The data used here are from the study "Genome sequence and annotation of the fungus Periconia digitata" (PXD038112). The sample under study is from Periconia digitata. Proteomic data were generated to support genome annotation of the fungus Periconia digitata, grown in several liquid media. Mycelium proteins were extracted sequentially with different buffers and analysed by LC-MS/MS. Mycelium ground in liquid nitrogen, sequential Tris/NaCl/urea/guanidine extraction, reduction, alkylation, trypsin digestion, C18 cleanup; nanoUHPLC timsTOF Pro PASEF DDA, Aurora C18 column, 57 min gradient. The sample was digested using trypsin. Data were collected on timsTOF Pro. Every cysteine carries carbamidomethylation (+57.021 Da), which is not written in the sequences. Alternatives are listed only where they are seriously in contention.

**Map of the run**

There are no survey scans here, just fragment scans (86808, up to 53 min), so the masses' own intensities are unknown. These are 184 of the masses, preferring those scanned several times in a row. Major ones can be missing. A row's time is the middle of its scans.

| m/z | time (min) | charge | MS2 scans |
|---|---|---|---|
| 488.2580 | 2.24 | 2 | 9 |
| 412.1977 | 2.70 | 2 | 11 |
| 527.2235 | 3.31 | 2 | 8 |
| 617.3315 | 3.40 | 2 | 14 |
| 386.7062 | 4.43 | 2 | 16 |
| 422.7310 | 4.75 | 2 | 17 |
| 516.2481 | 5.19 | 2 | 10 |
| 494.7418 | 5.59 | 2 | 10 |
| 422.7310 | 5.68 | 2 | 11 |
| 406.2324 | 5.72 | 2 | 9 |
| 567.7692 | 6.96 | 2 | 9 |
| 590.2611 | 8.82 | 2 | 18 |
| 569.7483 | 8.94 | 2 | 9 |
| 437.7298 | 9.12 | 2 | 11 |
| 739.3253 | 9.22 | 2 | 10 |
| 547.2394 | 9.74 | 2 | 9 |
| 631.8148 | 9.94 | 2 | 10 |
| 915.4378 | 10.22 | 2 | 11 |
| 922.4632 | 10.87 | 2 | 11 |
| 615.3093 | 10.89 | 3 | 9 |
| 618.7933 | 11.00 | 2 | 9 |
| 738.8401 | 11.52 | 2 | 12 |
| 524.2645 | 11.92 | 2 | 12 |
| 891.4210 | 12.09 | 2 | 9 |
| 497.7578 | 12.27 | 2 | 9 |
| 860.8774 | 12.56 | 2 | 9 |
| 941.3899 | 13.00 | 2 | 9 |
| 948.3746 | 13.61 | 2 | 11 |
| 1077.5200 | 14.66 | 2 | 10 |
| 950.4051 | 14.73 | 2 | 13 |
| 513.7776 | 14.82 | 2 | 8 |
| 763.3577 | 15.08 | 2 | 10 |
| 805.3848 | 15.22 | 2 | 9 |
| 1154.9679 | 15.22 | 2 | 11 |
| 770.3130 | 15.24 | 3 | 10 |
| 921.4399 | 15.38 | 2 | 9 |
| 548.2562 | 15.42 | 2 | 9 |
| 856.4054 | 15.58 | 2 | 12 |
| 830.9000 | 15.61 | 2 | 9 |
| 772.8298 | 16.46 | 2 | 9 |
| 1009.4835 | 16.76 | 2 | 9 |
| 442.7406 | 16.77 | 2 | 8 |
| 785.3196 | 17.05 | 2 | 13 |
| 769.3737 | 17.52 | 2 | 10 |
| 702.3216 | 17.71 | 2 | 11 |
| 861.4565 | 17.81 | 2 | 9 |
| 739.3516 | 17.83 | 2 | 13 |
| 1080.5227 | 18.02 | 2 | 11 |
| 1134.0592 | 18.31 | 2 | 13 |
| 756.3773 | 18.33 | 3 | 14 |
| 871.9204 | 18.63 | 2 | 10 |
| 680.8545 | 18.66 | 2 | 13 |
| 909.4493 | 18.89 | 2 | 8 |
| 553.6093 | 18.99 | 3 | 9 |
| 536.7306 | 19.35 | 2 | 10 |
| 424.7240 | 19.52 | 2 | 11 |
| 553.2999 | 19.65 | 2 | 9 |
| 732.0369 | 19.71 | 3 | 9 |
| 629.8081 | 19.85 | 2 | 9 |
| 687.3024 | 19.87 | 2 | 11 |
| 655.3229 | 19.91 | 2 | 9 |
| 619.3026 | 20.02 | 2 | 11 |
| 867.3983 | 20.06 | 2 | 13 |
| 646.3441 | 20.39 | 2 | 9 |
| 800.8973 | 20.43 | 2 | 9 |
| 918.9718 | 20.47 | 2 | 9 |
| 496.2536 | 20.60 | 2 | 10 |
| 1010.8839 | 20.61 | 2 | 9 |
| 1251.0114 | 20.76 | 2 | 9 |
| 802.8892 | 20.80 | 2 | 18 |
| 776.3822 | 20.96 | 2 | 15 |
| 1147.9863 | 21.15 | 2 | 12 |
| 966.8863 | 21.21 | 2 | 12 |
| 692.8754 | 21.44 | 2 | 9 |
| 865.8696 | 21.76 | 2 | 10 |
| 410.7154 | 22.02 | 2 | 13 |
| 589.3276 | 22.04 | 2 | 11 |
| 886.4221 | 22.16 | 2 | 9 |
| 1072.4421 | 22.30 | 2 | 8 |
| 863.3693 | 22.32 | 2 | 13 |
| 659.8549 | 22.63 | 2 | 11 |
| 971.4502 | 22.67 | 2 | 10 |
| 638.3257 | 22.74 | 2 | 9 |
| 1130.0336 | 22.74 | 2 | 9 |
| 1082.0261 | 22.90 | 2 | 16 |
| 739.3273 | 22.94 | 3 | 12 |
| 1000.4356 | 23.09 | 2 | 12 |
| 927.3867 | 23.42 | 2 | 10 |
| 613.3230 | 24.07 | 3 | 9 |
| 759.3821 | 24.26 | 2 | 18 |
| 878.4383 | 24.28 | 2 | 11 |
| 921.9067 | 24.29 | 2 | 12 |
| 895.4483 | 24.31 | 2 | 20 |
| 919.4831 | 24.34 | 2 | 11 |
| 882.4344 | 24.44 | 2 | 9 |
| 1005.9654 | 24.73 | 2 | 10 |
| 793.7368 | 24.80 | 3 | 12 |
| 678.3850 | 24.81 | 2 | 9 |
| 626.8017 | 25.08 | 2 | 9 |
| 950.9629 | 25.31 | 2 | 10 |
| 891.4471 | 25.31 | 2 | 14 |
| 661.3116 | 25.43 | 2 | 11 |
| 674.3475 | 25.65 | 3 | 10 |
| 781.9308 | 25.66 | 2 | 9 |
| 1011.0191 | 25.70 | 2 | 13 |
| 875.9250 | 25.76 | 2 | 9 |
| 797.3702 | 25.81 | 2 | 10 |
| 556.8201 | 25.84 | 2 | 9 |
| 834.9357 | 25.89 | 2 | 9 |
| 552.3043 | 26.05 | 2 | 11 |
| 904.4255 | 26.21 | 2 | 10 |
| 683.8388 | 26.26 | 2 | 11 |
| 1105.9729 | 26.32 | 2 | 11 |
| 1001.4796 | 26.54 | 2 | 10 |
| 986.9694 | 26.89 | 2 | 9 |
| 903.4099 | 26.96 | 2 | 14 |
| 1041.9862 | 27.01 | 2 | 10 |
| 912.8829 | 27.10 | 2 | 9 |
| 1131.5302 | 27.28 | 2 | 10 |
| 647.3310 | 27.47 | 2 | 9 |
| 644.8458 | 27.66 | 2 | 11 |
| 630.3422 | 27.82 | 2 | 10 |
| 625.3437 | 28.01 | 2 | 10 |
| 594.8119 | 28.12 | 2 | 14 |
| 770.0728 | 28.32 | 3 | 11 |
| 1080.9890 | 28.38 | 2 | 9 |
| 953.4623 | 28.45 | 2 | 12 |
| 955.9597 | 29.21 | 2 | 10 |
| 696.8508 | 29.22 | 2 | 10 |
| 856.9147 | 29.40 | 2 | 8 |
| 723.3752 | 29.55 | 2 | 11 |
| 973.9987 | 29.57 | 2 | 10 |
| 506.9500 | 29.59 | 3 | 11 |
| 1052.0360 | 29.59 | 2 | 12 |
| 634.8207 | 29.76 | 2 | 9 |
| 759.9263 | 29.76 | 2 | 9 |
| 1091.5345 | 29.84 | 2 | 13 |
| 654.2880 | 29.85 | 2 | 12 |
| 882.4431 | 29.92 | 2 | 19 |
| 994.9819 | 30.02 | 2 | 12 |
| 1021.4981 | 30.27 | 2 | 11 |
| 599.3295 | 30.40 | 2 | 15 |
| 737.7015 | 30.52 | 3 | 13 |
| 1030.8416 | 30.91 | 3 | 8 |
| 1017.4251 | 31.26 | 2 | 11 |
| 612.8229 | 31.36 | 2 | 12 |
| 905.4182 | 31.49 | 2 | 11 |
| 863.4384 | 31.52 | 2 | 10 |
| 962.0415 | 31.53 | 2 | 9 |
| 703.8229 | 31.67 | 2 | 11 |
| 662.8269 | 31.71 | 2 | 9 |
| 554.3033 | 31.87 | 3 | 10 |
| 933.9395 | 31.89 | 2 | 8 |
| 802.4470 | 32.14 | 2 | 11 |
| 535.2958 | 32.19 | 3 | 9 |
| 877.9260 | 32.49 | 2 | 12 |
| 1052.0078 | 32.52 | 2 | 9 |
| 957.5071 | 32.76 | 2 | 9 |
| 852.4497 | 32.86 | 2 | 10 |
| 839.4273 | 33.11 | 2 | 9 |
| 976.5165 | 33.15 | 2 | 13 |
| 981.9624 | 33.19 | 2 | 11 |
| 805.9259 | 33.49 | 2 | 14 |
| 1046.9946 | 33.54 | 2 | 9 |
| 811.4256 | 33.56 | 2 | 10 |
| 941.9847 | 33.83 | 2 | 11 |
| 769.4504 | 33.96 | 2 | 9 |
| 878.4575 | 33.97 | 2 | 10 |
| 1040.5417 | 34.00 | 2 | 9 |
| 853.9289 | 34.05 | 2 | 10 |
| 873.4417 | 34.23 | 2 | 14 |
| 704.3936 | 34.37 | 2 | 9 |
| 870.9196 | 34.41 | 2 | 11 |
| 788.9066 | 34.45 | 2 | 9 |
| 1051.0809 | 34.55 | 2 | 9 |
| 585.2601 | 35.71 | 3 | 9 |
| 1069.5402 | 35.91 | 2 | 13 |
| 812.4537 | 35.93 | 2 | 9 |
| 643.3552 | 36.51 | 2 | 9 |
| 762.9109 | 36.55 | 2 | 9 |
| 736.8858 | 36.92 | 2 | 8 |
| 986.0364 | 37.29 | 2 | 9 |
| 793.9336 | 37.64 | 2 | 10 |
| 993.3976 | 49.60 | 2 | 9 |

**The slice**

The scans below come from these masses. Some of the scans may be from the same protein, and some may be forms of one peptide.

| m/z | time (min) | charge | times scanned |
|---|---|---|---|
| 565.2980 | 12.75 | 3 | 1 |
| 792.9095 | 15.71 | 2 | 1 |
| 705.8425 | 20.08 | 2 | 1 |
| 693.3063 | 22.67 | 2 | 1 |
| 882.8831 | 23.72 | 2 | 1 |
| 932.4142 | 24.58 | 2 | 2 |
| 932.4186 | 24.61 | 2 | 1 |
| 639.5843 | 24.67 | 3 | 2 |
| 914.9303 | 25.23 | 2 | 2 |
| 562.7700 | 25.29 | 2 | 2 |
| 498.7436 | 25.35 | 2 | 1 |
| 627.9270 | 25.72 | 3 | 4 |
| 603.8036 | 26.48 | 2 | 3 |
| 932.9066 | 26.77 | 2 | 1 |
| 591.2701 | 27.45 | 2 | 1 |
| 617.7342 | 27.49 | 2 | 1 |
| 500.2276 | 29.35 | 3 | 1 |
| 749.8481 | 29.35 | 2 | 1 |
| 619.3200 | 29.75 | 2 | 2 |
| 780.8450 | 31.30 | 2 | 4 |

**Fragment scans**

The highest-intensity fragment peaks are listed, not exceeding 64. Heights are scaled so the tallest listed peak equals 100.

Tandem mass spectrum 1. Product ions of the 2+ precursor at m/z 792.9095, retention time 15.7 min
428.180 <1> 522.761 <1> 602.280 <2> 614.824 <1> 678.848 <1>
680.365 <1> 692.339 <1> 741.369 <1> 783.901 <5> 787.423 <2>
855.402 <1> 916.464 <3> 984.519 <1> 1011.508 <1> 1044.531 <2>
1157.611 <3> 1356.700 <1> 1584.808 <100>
Annotation: prec 1584.808 | prec-H2O++ 783.901 | y11 1157.611 | y9 916.464 | y10 1044.531 | y8 787.423 | y13++ 678.848 | y12++ 614.824 | b8 855.402 | y10++ 522.761 | y13 1356.700
First choice: DLQALQEGKPTAADK (confidence 90%)
Source protein: Protein phosphatase 2C homolog 2 (PDIGIT_LOCUS11395, A0A9W4XNR0)

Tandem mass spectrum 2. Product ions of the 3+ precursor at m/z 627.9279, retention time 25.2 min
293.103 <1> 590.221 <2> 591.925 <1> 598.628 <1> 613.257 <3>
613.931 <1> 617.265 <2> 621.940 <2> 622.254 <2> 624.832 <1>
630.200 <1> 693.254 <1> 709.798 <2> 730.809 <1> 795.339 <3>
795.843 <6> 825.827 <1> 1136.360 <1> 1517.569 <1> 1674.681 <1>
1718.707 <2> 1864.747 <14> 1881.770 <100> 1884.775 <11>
Annotation: prec 1881.770 | y15++ 795.339 | y16 1718.707 | prec-NH3+++ 622.254 | y14++ 730.809 | b14-H2O 1517.569
First choice: YEEEVSGCTASVGIISK + an iron(III) ion in place of three protons (+52.911 Da) (site open) (confidence 40%)
Source protein: Protein phosphatase 2C homolog 2 (PDIGIT_LOCUS11395, A0A9W4XNR0), if the peptide is right

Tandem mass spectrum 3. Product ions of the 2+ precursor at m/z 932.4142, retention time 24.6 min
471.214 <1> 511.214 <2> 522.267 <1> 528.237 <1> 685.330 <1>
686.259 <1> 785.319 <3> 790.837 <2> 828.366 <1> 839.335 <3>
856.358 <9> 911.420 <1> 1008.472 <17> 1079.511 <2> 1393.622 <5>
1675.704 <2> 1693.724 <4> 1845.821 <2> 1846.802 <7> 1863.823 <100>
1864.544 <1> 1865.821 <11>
Annotation: prec 1863.823 | y8 1008.472 | b9 856.358 | y12 1393.622 | y15 1693.724 | b9-NH3 839.335 | b8 785.319 | y15-H2O 1675.704 | y9 1079.511 | b6-NH3 511.214 | y4 522.267 | b5 471.214 | y7 911.420 | a9 828.366 | y5 685.330 | b6 528.237
First choice: VANGEGPCAPPEYAEFR (confidence 99%)
Source protein: Protein phosphatase 2C homolog 2 (PDIGIT_LOCUS11395, A0A9W4XNR0)

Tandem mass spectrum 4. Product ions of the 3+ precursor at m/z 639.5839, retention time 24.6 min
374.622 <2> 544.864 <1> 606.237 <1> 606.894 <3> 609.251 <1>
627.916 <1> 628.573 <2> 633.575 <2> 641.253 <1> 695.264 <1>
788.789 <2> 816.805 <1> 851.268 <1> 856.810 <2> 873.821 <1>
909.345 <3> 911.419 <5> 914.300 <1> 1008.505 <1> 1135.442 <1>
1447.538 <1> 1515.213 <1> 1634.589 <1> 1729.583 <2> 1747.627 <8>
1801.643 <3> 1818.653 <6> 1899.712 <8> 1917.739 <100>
Annotation: y7 911.419 | y16++ 909.345 | y15-NH3 1729.583 | prec-H2O+++ 633.575 | y14++ 816.805 | y15++ 873.821
First choice: VANGEGPCAPPEYAEFR + an iron(III) ion in place of three protons (+52.911 Da) (site open) (confidence 40%)
Source protein: Protein phosphatase 2C homolog 2 (PDIGIT_LOCUS11395, A0A9W4XNR0), if the peptide is right

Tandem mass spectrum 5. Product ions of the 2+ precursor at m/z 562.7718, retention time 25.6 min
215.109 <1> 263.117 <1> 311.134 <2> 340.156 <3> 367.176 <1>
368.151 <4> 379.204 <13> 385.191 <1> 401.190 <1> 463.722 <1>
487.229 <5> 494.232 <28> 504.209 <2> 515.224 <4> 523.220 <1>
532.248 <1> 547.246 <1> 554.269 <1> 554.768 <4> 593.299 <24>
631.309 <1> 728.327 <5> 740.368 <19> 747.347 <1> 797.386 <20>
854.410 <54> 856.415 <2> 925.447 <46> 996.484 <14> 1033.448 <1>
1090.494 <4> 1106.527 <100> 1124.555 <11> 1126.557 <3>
Annotation: y8 854.410 | y9 925.447 | y4 494.232 | y5 593.299 | y7 797.386 | y6 740.368 | y10 996.484 | y3 379.204 | b8-H2O 728.327 | b5-NH3 368.151 | b6-NH3 515.224 | b4-NH3 311.134 | b7 631.309 | b6 532.248
First choice: QAAGGFVDFGR (confidence 99%)
Source protein: Protein phosphatase 2C homolog 2 (PDIGIT_LOCUS11395, A0A9W4XNR0)

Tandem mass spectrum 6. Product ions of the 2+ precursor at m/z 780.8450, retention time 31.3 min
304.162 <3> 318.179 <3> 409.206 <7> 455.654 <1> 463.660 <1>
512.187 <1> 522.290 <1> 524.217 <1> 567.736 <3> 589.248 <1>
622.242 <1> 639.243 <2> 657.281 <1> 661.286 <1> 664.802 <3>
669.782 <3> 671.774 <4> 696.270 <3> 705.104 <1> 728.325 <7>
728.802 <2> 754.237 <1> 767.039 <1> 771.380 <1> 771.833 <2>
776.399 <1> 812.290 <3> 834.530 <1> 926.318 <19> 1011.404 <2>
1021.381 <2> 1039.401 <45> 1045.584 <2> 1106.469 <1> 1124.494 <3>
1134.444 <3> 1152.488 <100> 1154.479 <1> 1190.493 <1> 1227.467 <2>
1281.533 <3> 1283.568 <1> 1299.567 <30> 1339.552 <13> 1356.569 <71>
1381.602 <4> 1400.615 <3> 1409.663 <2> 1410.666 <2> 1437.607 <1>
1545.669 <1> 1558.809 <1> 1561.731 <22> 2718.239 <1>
Annotation: b11 1152.488 | b13 1356.569 | b10 1039.401 | b12 1299.567 | b9 926.318 | b13-NH3 1339.552 | y4 409.206 | b14++ 728.325 | b7 696.270 | b13-H2O++ 669.782 | internal FGV 304.162 | b11-H2O++ 567.736 | internal IFG 318.179 | b12-H2O 1281.533 | a11 1124.494 | a10 1011.404 | prec-H2O++ 771.833 | b10-H2O 1021.381 | b6 639.243 | b5 524.217 | b9++ 463.660 | y5 522.290
First choice: HSQNGDGDDLIFGVS (confidence 99%)
Source protein: Protein phosphatase 2C homolog 2 (PDIGIT_LOCUS11395, A0A9W4XNR0)

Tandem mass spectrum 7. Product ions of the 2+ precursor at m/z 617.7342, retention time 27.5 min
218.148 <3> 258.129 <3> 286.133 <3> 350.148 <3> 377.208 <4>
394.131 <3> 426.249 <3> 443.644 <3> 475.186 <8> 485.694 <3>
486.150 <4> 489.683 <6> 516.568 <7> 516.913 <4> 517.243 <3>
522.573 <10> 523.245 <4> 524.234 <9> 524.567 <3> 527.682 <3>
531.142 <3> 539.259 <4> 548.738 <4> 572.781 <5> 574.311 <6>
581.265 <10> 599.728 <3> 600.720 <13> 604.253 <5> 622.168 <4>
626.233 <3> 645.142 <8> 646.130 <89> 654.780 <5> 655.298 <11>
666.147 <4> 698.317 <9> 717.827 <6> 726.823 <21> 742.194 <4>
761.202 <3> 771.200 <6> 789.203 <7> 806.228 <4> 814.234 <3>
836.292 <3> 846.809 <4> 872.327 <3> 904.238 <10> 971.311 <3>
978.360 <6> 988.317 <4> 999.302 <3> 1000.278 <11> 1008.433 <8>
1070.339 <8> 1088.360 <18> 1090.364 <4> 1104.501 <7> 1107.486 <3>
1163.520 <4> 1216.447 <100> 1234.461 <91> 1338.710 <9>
Annotation: no assignments
First choice: unidentified

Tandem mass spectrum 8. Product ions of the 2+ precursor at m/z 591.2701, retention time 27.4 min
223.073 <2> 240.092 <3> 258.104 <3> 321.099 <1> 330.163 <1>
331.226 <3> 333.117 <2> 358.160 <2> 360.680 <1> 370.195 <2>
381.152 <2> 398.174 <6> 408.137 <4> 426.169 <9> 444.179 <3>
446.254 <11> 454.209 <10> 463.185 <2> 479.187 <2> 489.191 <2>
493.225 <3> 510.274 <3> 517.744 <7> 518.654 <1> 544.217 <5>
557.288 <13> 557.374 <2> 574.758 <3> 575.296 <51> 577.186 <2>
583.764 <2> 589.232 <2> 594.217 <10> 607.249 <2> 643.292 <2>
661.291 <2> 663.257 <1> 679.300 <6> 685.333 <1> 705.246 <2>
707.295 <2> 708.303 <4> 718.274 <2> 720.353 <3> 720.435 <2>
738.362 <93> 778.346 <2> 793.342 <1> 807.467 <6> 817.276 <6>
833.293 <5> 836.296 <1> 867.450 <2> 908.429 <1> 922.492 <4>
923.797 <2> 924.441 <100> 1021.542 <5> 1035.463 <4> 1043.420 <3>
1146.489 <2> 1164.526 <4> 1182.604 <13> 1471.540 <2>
Annotation: y7 924.441 | y6 738.362 | y5 575.296 | y5-H2O 557.288 | y4 446.254 | y7-NH3++ 454.209 | b3-H2O 426.169 | y8-H2O++ 517.744 | b6-H2O 833.293 | internal YED 408.137 | y8-NH3 1035.463 | b2-H2O 240.092 | b3 444.179 | y6-H2O 720.353 | b2 258.104 | y3 331.226 | b4-H2O 589.232 | b5-H2O 718.274 | b4 607.249 | internal WYE 479.187 | y6-H2O++ 360.680
First choice: EQWYEDIAK (confidence 85%)
Source protein: Protein phosphatase 2C homolog 2 (PDIGIT_LOCUS11395, A0A9W4XNR0)

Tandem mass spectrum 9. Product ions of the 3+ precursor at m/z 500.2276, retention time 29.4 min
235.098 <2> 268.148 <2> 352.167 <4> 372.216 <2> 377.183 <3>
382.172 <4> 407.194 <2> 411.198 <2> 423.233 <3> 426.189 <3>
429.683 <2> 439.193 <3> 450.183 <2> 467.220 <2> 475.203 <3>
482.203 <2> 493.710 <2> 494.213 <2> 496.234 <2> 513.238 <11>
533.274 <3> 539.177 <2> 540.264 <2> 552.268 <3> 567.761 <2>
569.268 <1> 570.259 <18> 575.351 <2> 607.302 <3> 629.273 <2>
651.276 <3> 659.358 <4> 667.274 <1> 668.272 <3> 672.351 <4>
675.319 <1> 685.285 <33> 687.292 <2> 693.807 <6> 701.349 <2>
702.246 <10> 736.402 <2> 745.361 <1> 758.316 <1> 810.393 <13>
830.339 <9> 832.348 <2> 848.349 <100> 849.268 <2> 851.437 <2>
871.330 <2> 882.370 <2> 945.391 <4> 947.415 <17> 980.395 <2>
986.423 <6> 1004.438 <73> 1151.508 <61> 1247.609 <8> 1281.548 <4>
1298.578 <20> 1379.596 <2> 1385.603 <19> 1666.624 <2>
Annotation: y8 848.349 | y10 1004.438 | y11 1151.508 | y7 685.285 | y12 1298.578 | y13 1385.603 | y6 570.259 | y9 947.415 | y5 513.238 | y8-H2O 830.339 | y10-H2O 986.423 | y12-NH3 1281.548 | internal SFF 382.172 | internal SFFG 439.193 | y10-NH3++ 494.213 | y7-H2O 667.274
First choice: LSFFGVYDGHGGDK (confidence 99%)
Source protein: Protein phosphatase 2C homolog 2 (PDIGIT_LOCUS11395, A0A9W4XNR0)

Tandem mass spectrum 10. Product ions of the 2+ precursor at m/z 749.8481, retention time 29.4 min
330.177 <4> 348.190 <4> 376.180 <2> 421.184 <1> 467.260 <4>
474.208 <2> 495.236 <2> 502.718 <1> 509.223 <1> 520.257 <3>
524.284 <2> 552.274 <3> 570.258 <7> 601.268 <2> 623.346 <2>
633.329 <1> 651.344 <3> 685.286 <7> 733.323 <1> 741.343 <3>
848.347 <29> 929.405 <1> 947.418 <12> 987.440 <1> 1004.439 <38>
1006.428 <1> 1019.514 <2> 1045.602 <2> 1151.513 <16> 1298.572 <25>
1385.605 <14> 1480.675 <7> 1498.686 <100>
The same neutral mass as scan 9, at another charge and at about the same time. Shared peaks include scan 9's y6, y7, y8, y9, y10, y11, y12 and y13.
Annotation: prec 1498.686 | y10 1004.439 | y8 848.347 | y12 1298.572 | y11 1151.513 | y13 1385.605 | y9 947.418 | y6 570.258 | y7 685.286 | b3 348.190 | b3-H2O 330.177 | b6 651.344 | prec-NH3++ 741.343 | b5 552.274 | y5-H2O 495.236 | y9++ 474.208 | a5 524.284 | y4 376.180 | b6-H2O 633.329 | y9-H2O 929.405 | y10++ 502.718
First choice: LSFFGVYDGHGGDK (confidence 99%)
Source protein: Protein phosphatase 2C homolog 2 (PDIGIT_LOCUS11395, A0A9W4XNR0)

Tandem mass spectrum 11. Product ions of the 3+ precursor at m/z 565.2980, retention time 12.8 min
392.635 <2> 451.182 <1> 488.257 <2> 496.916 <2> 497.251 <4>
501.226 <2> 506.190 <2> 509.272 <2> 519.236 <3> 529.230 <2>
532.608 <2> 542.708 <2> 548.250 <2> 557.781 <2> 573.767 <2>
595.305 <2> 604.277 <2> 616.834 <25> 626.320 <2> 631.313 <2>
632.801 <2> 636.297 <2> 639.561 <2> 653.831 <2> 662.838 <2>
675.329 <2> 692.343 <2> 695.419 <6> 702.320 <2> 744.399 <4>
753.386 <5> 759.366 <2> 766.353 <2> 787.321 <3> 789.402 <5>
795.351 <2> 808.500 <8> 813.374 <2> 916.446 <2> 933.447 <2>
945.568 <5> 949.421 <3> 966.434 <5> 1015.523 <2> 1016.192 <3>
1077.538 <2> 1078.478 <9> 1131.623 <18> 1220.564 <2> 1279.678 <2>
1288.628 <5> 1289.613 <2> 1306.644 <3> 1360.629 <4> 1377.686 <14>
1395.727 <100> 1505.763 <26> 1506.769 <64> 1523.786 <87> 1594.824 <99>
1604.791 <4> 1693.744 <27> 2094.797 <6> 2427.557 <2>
Annotation: y12 1395.727 | y14 1594.824 | y13 1523.786 | y13-NH3 1506.769 | y13-H2O 1505.763 | y11++ 616.834 | y10 1131.623 | b12 1377.686 | y7 808.500 | y6 695.419 | y8 945.568 | y13-H2O++ 753.386 | y14-NH3++ 789.402 | b11++ 632.801 | internal YTGE 451.182
First choice: VAQYTGEHLHQIVAK (confidence 99%)
Source protein: Protein phosphatase 2C homolog 2 (PDIGIT_LOCUS11395, A0A9W4XNR0)

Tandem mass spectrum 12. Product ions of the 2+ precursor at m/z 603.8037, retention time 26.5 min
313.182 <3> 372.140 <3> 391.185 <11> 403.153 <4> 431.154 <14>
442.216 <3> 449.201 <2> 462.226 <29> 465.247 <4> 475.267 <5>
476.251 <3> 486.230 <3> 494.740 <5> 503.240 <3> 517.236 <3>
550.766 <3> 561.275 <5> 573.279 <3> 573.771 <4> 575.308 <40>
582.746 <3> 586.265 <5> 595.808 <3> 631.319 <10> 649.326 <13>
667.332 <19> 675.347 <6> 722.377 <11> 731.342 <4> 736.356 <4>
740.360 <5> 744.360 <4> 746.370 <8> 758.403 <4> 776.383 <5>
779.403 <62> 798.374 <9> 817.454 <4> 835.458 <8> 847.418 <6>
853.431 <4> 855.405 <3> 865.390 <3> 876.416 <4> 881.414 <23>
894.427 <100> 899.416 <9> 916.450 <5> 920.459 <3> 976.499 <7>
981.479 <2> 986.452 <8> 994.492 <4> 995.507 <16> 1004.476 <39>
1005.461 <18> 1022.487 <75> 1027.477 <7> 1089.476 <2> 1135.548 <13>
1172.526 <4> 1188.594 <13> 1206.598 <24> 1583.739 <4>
Annotation: y8 894.427 | y9 1022.487 | y7 779.403 | y5 575.308 | y9-H2O 1004.476 | y4 462.226 | prec 1206.598 | y9-NH3 1005.461 | y10 1135.548 | y3 391.185 | y6 722.377 | y8-H2O 876.416 | y9-NH3++ 503.240 | b3 313.182
First choice: ALQDGFLATDR (confidence 99%)
Source protein: Protein phosphatase 2C homolog 2 (PDIGIT_LOCUS11395, A0A9W4XNR0)

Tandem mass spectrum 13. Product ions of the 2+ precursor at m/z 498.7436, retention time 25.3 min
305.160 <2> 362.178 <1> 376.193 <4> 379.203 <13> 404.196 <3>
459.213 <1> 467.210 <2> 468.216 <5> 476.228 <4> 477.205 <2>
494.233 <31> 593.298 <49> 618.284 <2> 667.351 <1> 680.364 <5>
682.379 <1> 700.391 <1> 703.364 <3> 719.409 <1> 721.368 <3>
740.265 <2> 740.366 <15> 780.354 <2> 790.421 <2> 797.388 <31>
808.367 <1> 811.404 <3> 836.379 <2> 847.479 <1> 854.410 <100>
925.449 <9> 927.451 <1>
Against scan 5, the neutral mass is about 128.06 Da lighter. Recurring here: scan 5's y3, y4, y5, y6, y7, y8 and y9. Moved by the same mass: scan 5's b6 to 404.196 (b5 here).
Annotation: y8 854.410 | y5 593.298 | y4 494.233 | y7 797.388 | y6 740.366 | y3 379.203 | y9 925.449 | a5 376.193 | y4-H2O 476.228 | b5 404.196 | b7 618.284 | y4-NH3 477.205 | y7-NH3 780.354 | y3-NH3 362.178
First choice: AAGGFVDFGR (confidence 99%)
Source protein: Protein phosphatase 2C homolog 2 (PDIGIT_LOCUS11395, A0A9W4XNR0)

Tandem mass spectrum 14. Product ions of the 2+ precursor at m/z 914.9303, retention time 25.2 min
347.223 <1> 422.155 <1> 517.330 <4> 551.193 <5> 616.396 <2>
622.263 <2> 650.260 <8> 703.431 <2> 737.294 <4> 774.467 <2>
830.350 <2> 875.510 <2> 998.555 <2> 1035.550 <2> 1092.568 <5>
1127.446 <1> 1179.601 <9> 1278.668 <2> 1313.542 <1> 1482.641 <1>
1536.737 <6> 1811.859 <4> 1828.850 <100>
Annotation: prec 1828.850 | y12 1179.601 | b5 650.260 | y15 1536.737 | b4 551.193 | y11 1092.568 | b6 737.294 | y5 517.330 | y10 1035.550 | y9 875.510 | y6 616.396 | y8 774.467 | y13 1278.668 | y7 703.431 | y3 347.223 | b14 1482.641 | b3 422.155
First choice: YEEEVSGCTASVGIISK (confidence 99%)
Source protein: Protein phosphatase 2C homolog 2 (PDIGIT_LOCUS11395, A0A9W4XNR0)

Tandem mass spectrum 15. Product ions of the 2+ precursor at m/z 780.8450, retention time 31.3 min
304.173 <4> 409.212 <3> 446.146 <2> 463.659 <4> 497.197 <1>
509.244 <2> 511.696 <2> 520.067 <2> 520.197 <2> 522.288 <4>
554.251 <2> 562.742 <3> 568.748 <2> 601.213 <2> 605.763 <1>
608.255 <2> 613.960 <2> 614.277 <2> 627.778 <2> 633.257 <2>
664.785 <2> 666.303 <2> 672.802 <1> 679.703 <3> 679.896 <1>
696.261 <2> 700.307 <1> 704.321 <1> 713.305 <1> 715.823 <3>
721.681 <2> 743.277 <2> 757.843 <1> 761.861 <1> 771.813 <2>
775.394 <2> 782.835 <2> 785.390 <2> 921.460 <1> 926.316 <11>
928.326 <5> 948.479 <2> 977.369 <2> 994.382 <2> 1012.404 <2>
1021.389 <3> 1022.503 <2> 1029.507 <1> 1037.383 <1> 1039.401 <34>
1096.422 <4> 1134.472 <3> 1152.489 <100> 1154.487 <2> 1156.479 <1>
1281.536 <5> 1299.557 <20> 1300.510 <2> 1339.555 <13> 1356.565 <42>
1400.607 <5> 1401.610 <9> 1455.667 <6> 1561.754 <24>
The same precursor as scan 6 and at about the same time. Shared peaks include scan 6's b9, b9++, b10, b11, b12, b13, y4 and y5.
Annotation: b11 1152.489 | b13 1356.565 | b10 1039.401 | b12 1299.557 | b13-NH3 1339.555 | b9 926.316 | b14 1455.667 | b12-H2O 1281.536 | y5 522.288 | b9++ 463.659 | b11-H2O 1134.472 | b10-H2O 1021.389 | y4 409.212 | b10++ 520.197 | b7 696.261 | b10-NH3++ 511.696
First choice: HSQNGDGDDLIFGVS (confidence 99%)
Source protein: Protein phosphatase 2C homolog 2 (PDIGIT_LOCUS11395, A0A9W4XNR0)

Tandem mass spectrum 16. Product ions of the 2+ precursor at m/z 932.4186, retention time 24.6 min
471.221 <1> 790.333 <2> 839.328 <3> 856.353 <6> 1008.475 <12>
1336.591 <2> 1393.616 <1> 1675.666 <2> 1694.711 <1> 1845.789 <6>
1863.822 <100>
The same precursor as scan 3 and at about the same time. Shared peaks include scan 3's b5, b9, y8 and y12.
Annotation: prec 1863.822 | y8 1008.475 | b9 856.353 | b9-NH3 839.328 | y11 1336.591 | y14++ 790.333 | b5 471.221 | y12 1393.616
First choice: VANGEGPCAPPEYAEFR (confidence 90%)
Source protein: Protein phosphatase 2C homolog 2 (PDIGIT_LOCUS11395, A0A9W4XNR0)

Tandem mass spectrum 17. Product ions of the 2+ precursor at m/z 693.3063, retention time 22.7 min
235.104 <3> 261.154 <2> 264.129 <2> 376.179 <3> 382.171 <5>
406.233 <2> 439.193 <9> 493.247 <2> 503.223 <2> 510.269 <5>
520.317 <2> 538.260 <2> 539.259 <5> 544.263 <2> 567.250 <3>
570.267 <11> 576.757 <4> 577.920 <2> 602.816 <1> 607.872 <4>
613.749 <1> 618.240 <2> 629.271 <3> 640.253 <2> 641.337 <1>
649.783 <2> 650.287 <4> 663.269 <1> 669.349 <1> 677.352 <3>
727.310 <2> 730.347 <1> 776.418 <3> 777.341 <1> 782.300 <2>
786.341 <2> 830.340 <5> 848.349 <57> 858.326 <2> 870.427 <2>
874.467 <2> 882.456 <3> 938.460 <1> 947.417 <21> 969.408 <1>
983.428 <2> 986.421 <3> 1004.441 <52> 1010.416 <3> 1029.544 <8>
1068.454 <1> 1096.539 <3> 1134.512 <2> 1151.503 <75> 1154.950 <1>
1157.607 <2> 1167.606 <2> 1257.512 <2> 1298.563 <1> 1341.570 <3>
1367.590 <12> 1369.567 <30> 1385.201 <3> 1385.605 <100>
Against scan 9, the neutral mass is about 113.06 Da lighter. Recurring here: that scan's y6, y8, y9, y10, y11 and y12.
Annotation: prec 1385.605 | y11 1151.503 | y8 848.349 | y10 1004.441 | y9 947.417 | y6 570.267 | b4 439.193 | y8-H2O 830.340 | a5 510.269 | b3 382.171 | y10-H2O 986.421 | b9 1010.416 | y11-H2O++ 567.250 | y4 376.179 | b2 235.104 | b5 538.260 | y12++ 649.783 | y12 1298.563
First choice: SFFGVYDGHGGDK (confidence 99%)
Source protein: Protein phosphatase 2C homolog 2 (PDIGIT_LOCUS11395, A0A9W4XNR0)

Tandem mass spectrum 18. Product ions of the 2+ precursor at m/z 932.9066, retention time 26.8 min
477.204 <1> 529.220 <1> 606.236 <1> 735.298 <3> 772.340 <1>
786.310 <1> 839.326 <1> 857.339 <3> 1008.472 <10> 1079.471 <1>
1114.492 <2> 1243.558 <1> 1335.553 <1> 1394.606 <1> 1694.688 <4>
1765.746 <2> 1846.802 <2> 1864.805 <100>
Relative to scan 3, this peptide measures about 0.98 Da heavier. Recurring here: scan 3's y8. Shifted by that mass: scan 3's b6 to 529.220, b8 to 786.310, b9 to 857.339, y15 to 1694.688.
Annotation: prec 1864.805 | y8 1008.472 | y15 1694.688 | b9 857.339 | y16 1765.746 | b8 786.310 | b9-H2O 839.326 | b6 529.220
First choice: VAN[Deamidated]GEGPCAPPEYAEFR (confidence 75%)
Source protein: Protein phosphatase 2C homolog 2 (PDIGIT_LOCUS11395, A0A9W4XNR0), if the peptide is right

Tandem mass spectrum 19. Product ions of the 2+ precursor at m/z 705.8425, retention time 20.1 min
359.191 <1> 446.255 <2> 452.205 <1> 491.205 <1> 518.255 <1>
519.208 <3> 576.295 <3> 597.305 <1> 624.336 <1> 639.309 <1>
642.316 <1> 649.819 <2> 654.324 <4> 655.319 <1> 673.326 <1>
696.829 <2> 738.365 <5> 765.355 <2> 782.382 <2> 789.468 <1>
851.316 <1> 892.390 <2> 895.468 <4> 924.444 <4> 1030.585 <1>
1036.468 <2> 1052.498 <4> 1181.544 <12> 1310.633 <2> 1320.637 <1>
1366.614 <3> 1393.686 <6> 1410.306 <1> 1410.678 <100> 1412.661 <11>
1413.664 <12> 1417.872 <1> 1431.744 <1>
Relative to scan 8, the neutral mass is about 229.14 Da heavier. Shared peaks include scan 8's y4, y6 and y7. Moved by the same mass: scan 8's b3 to 673.326 (b5 here).
Annotation: prec 1410.678 | y9 1181.544 | y6 738.365 | y8 1052.498 | y7 924.444 | y4 446.255 | prec-H2O++ 696.829 | b5 673.326 | y10++ 655.319 | b3 359.191
First choice: TKEQWYEDIAK (confidence 90%)
Source protein: Protein phosphatase 2C homolog 2 (PDIGIT_LOCUS11395, A0A9W4XNR0)

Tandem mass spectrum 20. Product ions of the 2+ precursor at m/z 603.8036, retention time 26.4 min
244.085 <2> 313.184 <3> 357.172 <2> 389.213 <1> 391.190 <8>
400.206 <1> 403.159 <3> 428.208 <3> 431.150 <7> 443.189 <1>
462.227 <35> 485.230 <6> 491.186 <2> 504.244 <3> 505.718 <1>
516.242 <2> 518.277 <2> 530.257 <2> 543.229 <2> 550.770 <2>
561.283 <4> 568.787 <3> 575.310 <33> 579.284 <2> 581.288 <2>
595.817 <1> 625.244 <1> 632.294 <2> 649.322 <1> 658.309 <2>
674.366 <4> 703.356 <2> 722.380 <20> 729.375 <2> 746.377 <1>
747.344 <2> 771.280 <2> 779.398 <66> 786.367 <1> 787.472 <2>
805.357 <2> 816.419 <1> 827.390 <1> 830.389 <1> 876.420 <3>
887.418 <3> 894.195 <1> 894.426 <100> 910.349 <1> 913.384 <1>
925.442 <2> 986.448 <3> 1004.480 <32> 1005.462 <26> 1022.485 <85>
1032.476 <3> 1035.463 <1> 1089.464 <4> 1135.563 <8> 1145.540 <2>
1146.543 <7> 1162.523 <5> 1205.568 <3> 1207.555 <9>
Same precursor as scan 12 and at about the same time. The peaks in common include that scan's y3, y4, y5, y6, y7, y8, y9 and y10.
Annotation: y8 894.426 | y9 1022.485 | y7 779.398 | y4 462.227 | y5 575.310 | y9-H2O 1004.480 | y9-NH3 1005.462 | y6 722.380 | y3 391.190 | y10 1135.563 | b5 485.230 | b3 313.184 | y8-H2O 876.420 | b4 428.208 | internal LQD 357.172 | b6 632.294 | internal GFLA 389.213 | b8 816.419
First choice: ALQDGFLATDR (confidence 99%)
Source protein: Protein phosphatase 2C homolog 2 (PDIGIT_LOCUS11395, A0A9W4XNR0)

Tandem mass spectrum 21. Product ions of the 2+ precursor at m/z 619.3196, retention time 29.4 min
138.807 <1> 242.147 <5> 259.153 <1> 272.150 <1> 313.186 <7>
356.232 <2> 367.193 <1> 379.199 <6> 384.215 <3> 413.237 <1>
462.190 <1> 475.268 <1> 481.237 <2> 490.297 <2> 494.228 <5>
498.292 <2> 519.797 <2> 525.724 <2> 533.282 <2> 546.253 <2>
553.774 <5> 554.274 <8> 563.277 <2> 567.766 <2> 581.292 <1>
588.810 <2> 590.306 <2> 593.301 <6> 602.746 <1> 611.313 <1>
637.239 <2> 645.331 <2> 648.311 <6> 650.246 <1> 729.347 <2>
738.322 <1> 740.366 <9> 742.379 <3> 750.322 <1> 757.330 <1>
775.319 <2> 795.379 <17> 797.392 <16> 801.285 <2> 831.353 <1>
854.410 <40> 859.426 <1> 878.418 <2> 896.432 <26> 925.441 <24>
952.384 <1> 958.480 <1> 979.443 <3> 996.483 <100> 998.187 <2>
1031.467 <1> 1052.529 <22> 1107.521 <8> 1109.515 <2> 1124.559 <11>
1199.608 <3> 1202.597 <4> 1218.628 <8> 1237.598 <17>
Compared with scan 5, the neutral mass is about 113.10 Da heavier. Shared peaks include that scan's y3, y4, y5, y6, y7, y8, y9 and y10. Moved by the same mass: that scan's b6 to 645.331 (b7 here).
Annotation: y10 996.483 | y8 854.410 | y9 925.441 | y7 797.392 | y11 1124.559 | y6 740.366 | y11-NH3 1107.521 | b3 313.186 | y3 379.199 | y5 593.301 | y11-H2O++ 553.774 | b2 242.147 | y4 494.228 | b4 384.215 | y10-NH3 979.443 | b7 645.331 | b6-NH3 481.237 | b4-NH3 367.193 | b9 859.426
First choice: IQAAGGFVDFGR (confidence 99%)
Source protein: Protein phosphatase 2C homolog 2 (PDIGIT_LOCUS11395, A0A9W4XNR0)

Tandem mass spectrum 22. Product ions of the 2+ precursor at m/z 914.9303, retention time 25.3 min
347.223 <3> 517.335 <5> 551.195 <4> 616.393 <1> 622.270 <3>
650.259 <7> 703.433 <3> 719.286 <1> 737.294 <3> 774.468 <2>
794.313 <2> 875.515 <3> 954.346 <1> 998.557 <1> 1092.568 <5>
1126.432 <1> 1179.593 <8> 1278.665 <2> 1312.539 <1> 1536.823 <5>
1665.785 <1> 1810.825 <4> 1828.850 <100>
The same precursor as scan 14 and at about the same time. Recurring here: that scan's y5, y6, y7, y8, y9, y11, y12 and y13.
Annotation: prec 1828.850 | y12 1179.593 | b5 650.259 | y5 517.335 | y11 1092.568 | b4 551.195 | y3 347.223 | a5 622.270 | y9 875.515 | b6 737.294 | y7 703.433 | b7 794.313 | y8 774.468 | y13 1278.665 | b10 1126.432 | b8 954.346 | b6-H2O 719.286 | y6 616.393 | b12 1312.539 | y16 1665.785
First choice: YEEEVSGCTASVGIISK (confidence 99%)
Source protein: Protein phosphatase 2C homolog 2 (PDIGIT_LOCUS11395, A0A9W4XNR0)

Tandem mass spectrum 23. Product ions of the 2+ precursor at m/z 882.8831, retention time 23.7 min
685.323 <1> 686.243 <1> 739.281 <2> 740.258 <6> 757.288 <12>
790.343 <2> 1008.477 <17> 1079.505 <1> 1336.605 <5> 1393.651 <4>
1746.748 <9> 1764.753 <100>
Relative to scan 3, the neutral mass is about 99.06 Da lighter. Shared peaks include scan 3's y5, y8 and y9. Shifted by that mass: that scan's b8 to 686.243 (b7 here), b9 to 757.288 (b8 here).
Annotation: prec 1764.753 | y8 1008.477 | b8 757.288 | b8-NH3 740.258 | y11 1336.605 | y14++ 790.343 | b8-H2O 739.281 | y5 685.323 | y9 1079.505 | b7 686.243
First choice: ANGEGPCAPPEYAEFR (confidence 90%)
Source protein: Protein phosphatase 2C homolog 2 (PDIGIT_LOCUS11395, A0A9W4XNR0)

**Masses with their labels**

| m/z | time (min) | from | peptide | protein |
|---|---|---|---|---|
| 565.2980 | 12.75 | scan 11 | VAQYTGEHLHQIVAK | Protein phosphatase 2C homolog 2 (A0A9W4XNR0) |
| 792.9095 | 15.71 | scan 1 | DLQALQEGKPTAADK | Protein phosphatase 2C homolog 2 (A0A9W4XNR0) |
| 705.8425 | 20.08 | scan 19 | TKEQWYEDIAK | Protein phosphatase 2C homolog 2 (A0A9W4XNR0) |
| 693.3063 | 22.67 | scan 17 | SFFGVYDGHGGDK | Protein phosphatase 2C homolog 2 (A0A9W4XNR0) |
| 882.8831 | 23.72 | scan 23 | ANGEGPCAPPEYAEFR | Protein phosphatase 2C homolog 2 (A0A9W4XNR0) |
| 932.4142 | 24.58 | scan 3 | VANGEGPCAPPEYAEFR | Protein phosphatase 2C homolog 2 (A0A9W4XNR0) |
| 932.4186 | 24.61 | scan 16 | VANGEGPCAPPEYAEFR | Protein phosphatase 2C homolog 2 (A0A9W4XNR0) |
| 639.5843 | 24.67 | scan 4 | VANGEGPCAPPEYAEFR + an iron(III) ion in place of three protons (+52.911 Da) (site open) (only a guess) | Protein phosphatase 2C homolog 2 (A0A9W4XNR0), if the peptide is right |
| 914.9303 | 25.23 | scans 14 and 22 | YEEEVSGCTASVGIISK | Protein phosphatase 2C homolog 2 (A0A9W4XNR0) |
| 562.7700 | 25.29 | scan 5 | QAAGGFVDFGR | Protein phosphatase 2C homolog 2 (A0A9W4XNR0) |
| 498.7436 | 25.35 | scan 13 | AAGGFVDFGR | Protein phosphatase 2C homolog 2 (A0A9W4XNR0) |
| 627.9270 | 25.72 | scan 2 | YEEEVSGCTASVGIISK, carrying an iron(III) ion in place of three protons (+52.911 Da) at an undetermined site (only a guess) | Protein phosphatase 2C homolog 2 (A0A9W4XNR0), if the peptide is right |
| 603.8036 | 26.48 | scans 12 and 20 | ALQDGFLATDR | Protein phosphatase 2C homolog 2 (A0A9W4XNR0) |
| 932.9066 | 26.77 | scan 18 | VAN[Deamidated]GEGPCAPPEYAEFR (uncertain) | Protein phosphatase 2C homolog 2 (A0A9W4XNR0), if the peptide is right |
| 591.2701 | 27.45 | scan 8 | EQWYEDIAK | Protein phosphatase 2C homolog 2 (A0A9W4XNR0) |
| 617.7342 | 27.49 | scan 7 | unlabelled | - |
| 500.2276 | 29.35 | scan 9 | LSFFGVYDGHGGDK | Protein phosphatase 2C homolog 2 (A0A9W4XNR0) |
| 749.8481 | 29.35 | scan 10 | LSFFGVYDGHGGDK | Protein phosphatase 2C homolog 2 (A0A9W4XNR0) |
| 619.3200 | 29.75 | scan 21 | IQAAGGFVDFGR | Protein phosphatase 2C homolog 2 (A0A9W4XNR0) |
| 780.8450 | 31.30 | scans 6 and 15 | HSQNGDGDDLIFGVS | Protein phosphatase 2C homolog 2 (A0A9W4XNR0) |

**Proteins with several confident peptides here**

- Scans 1, 3, 5, 6, 8, 9, 10, 11, 12, 13, 14, 15, 16, 17, 19, 20, 21, 22 and 23: 14 peptides of Protein phosphatase 2C homolog 2 (PDIGIT_LOCUS11395, A0A9W4XNR0). These scans cover residues 13-27, 45-59, 61-89, 101-111, 119-135, 174-185, 300-310 and 312-328 of its 458 residues. Scans 2, 4 and 18 may belong here too.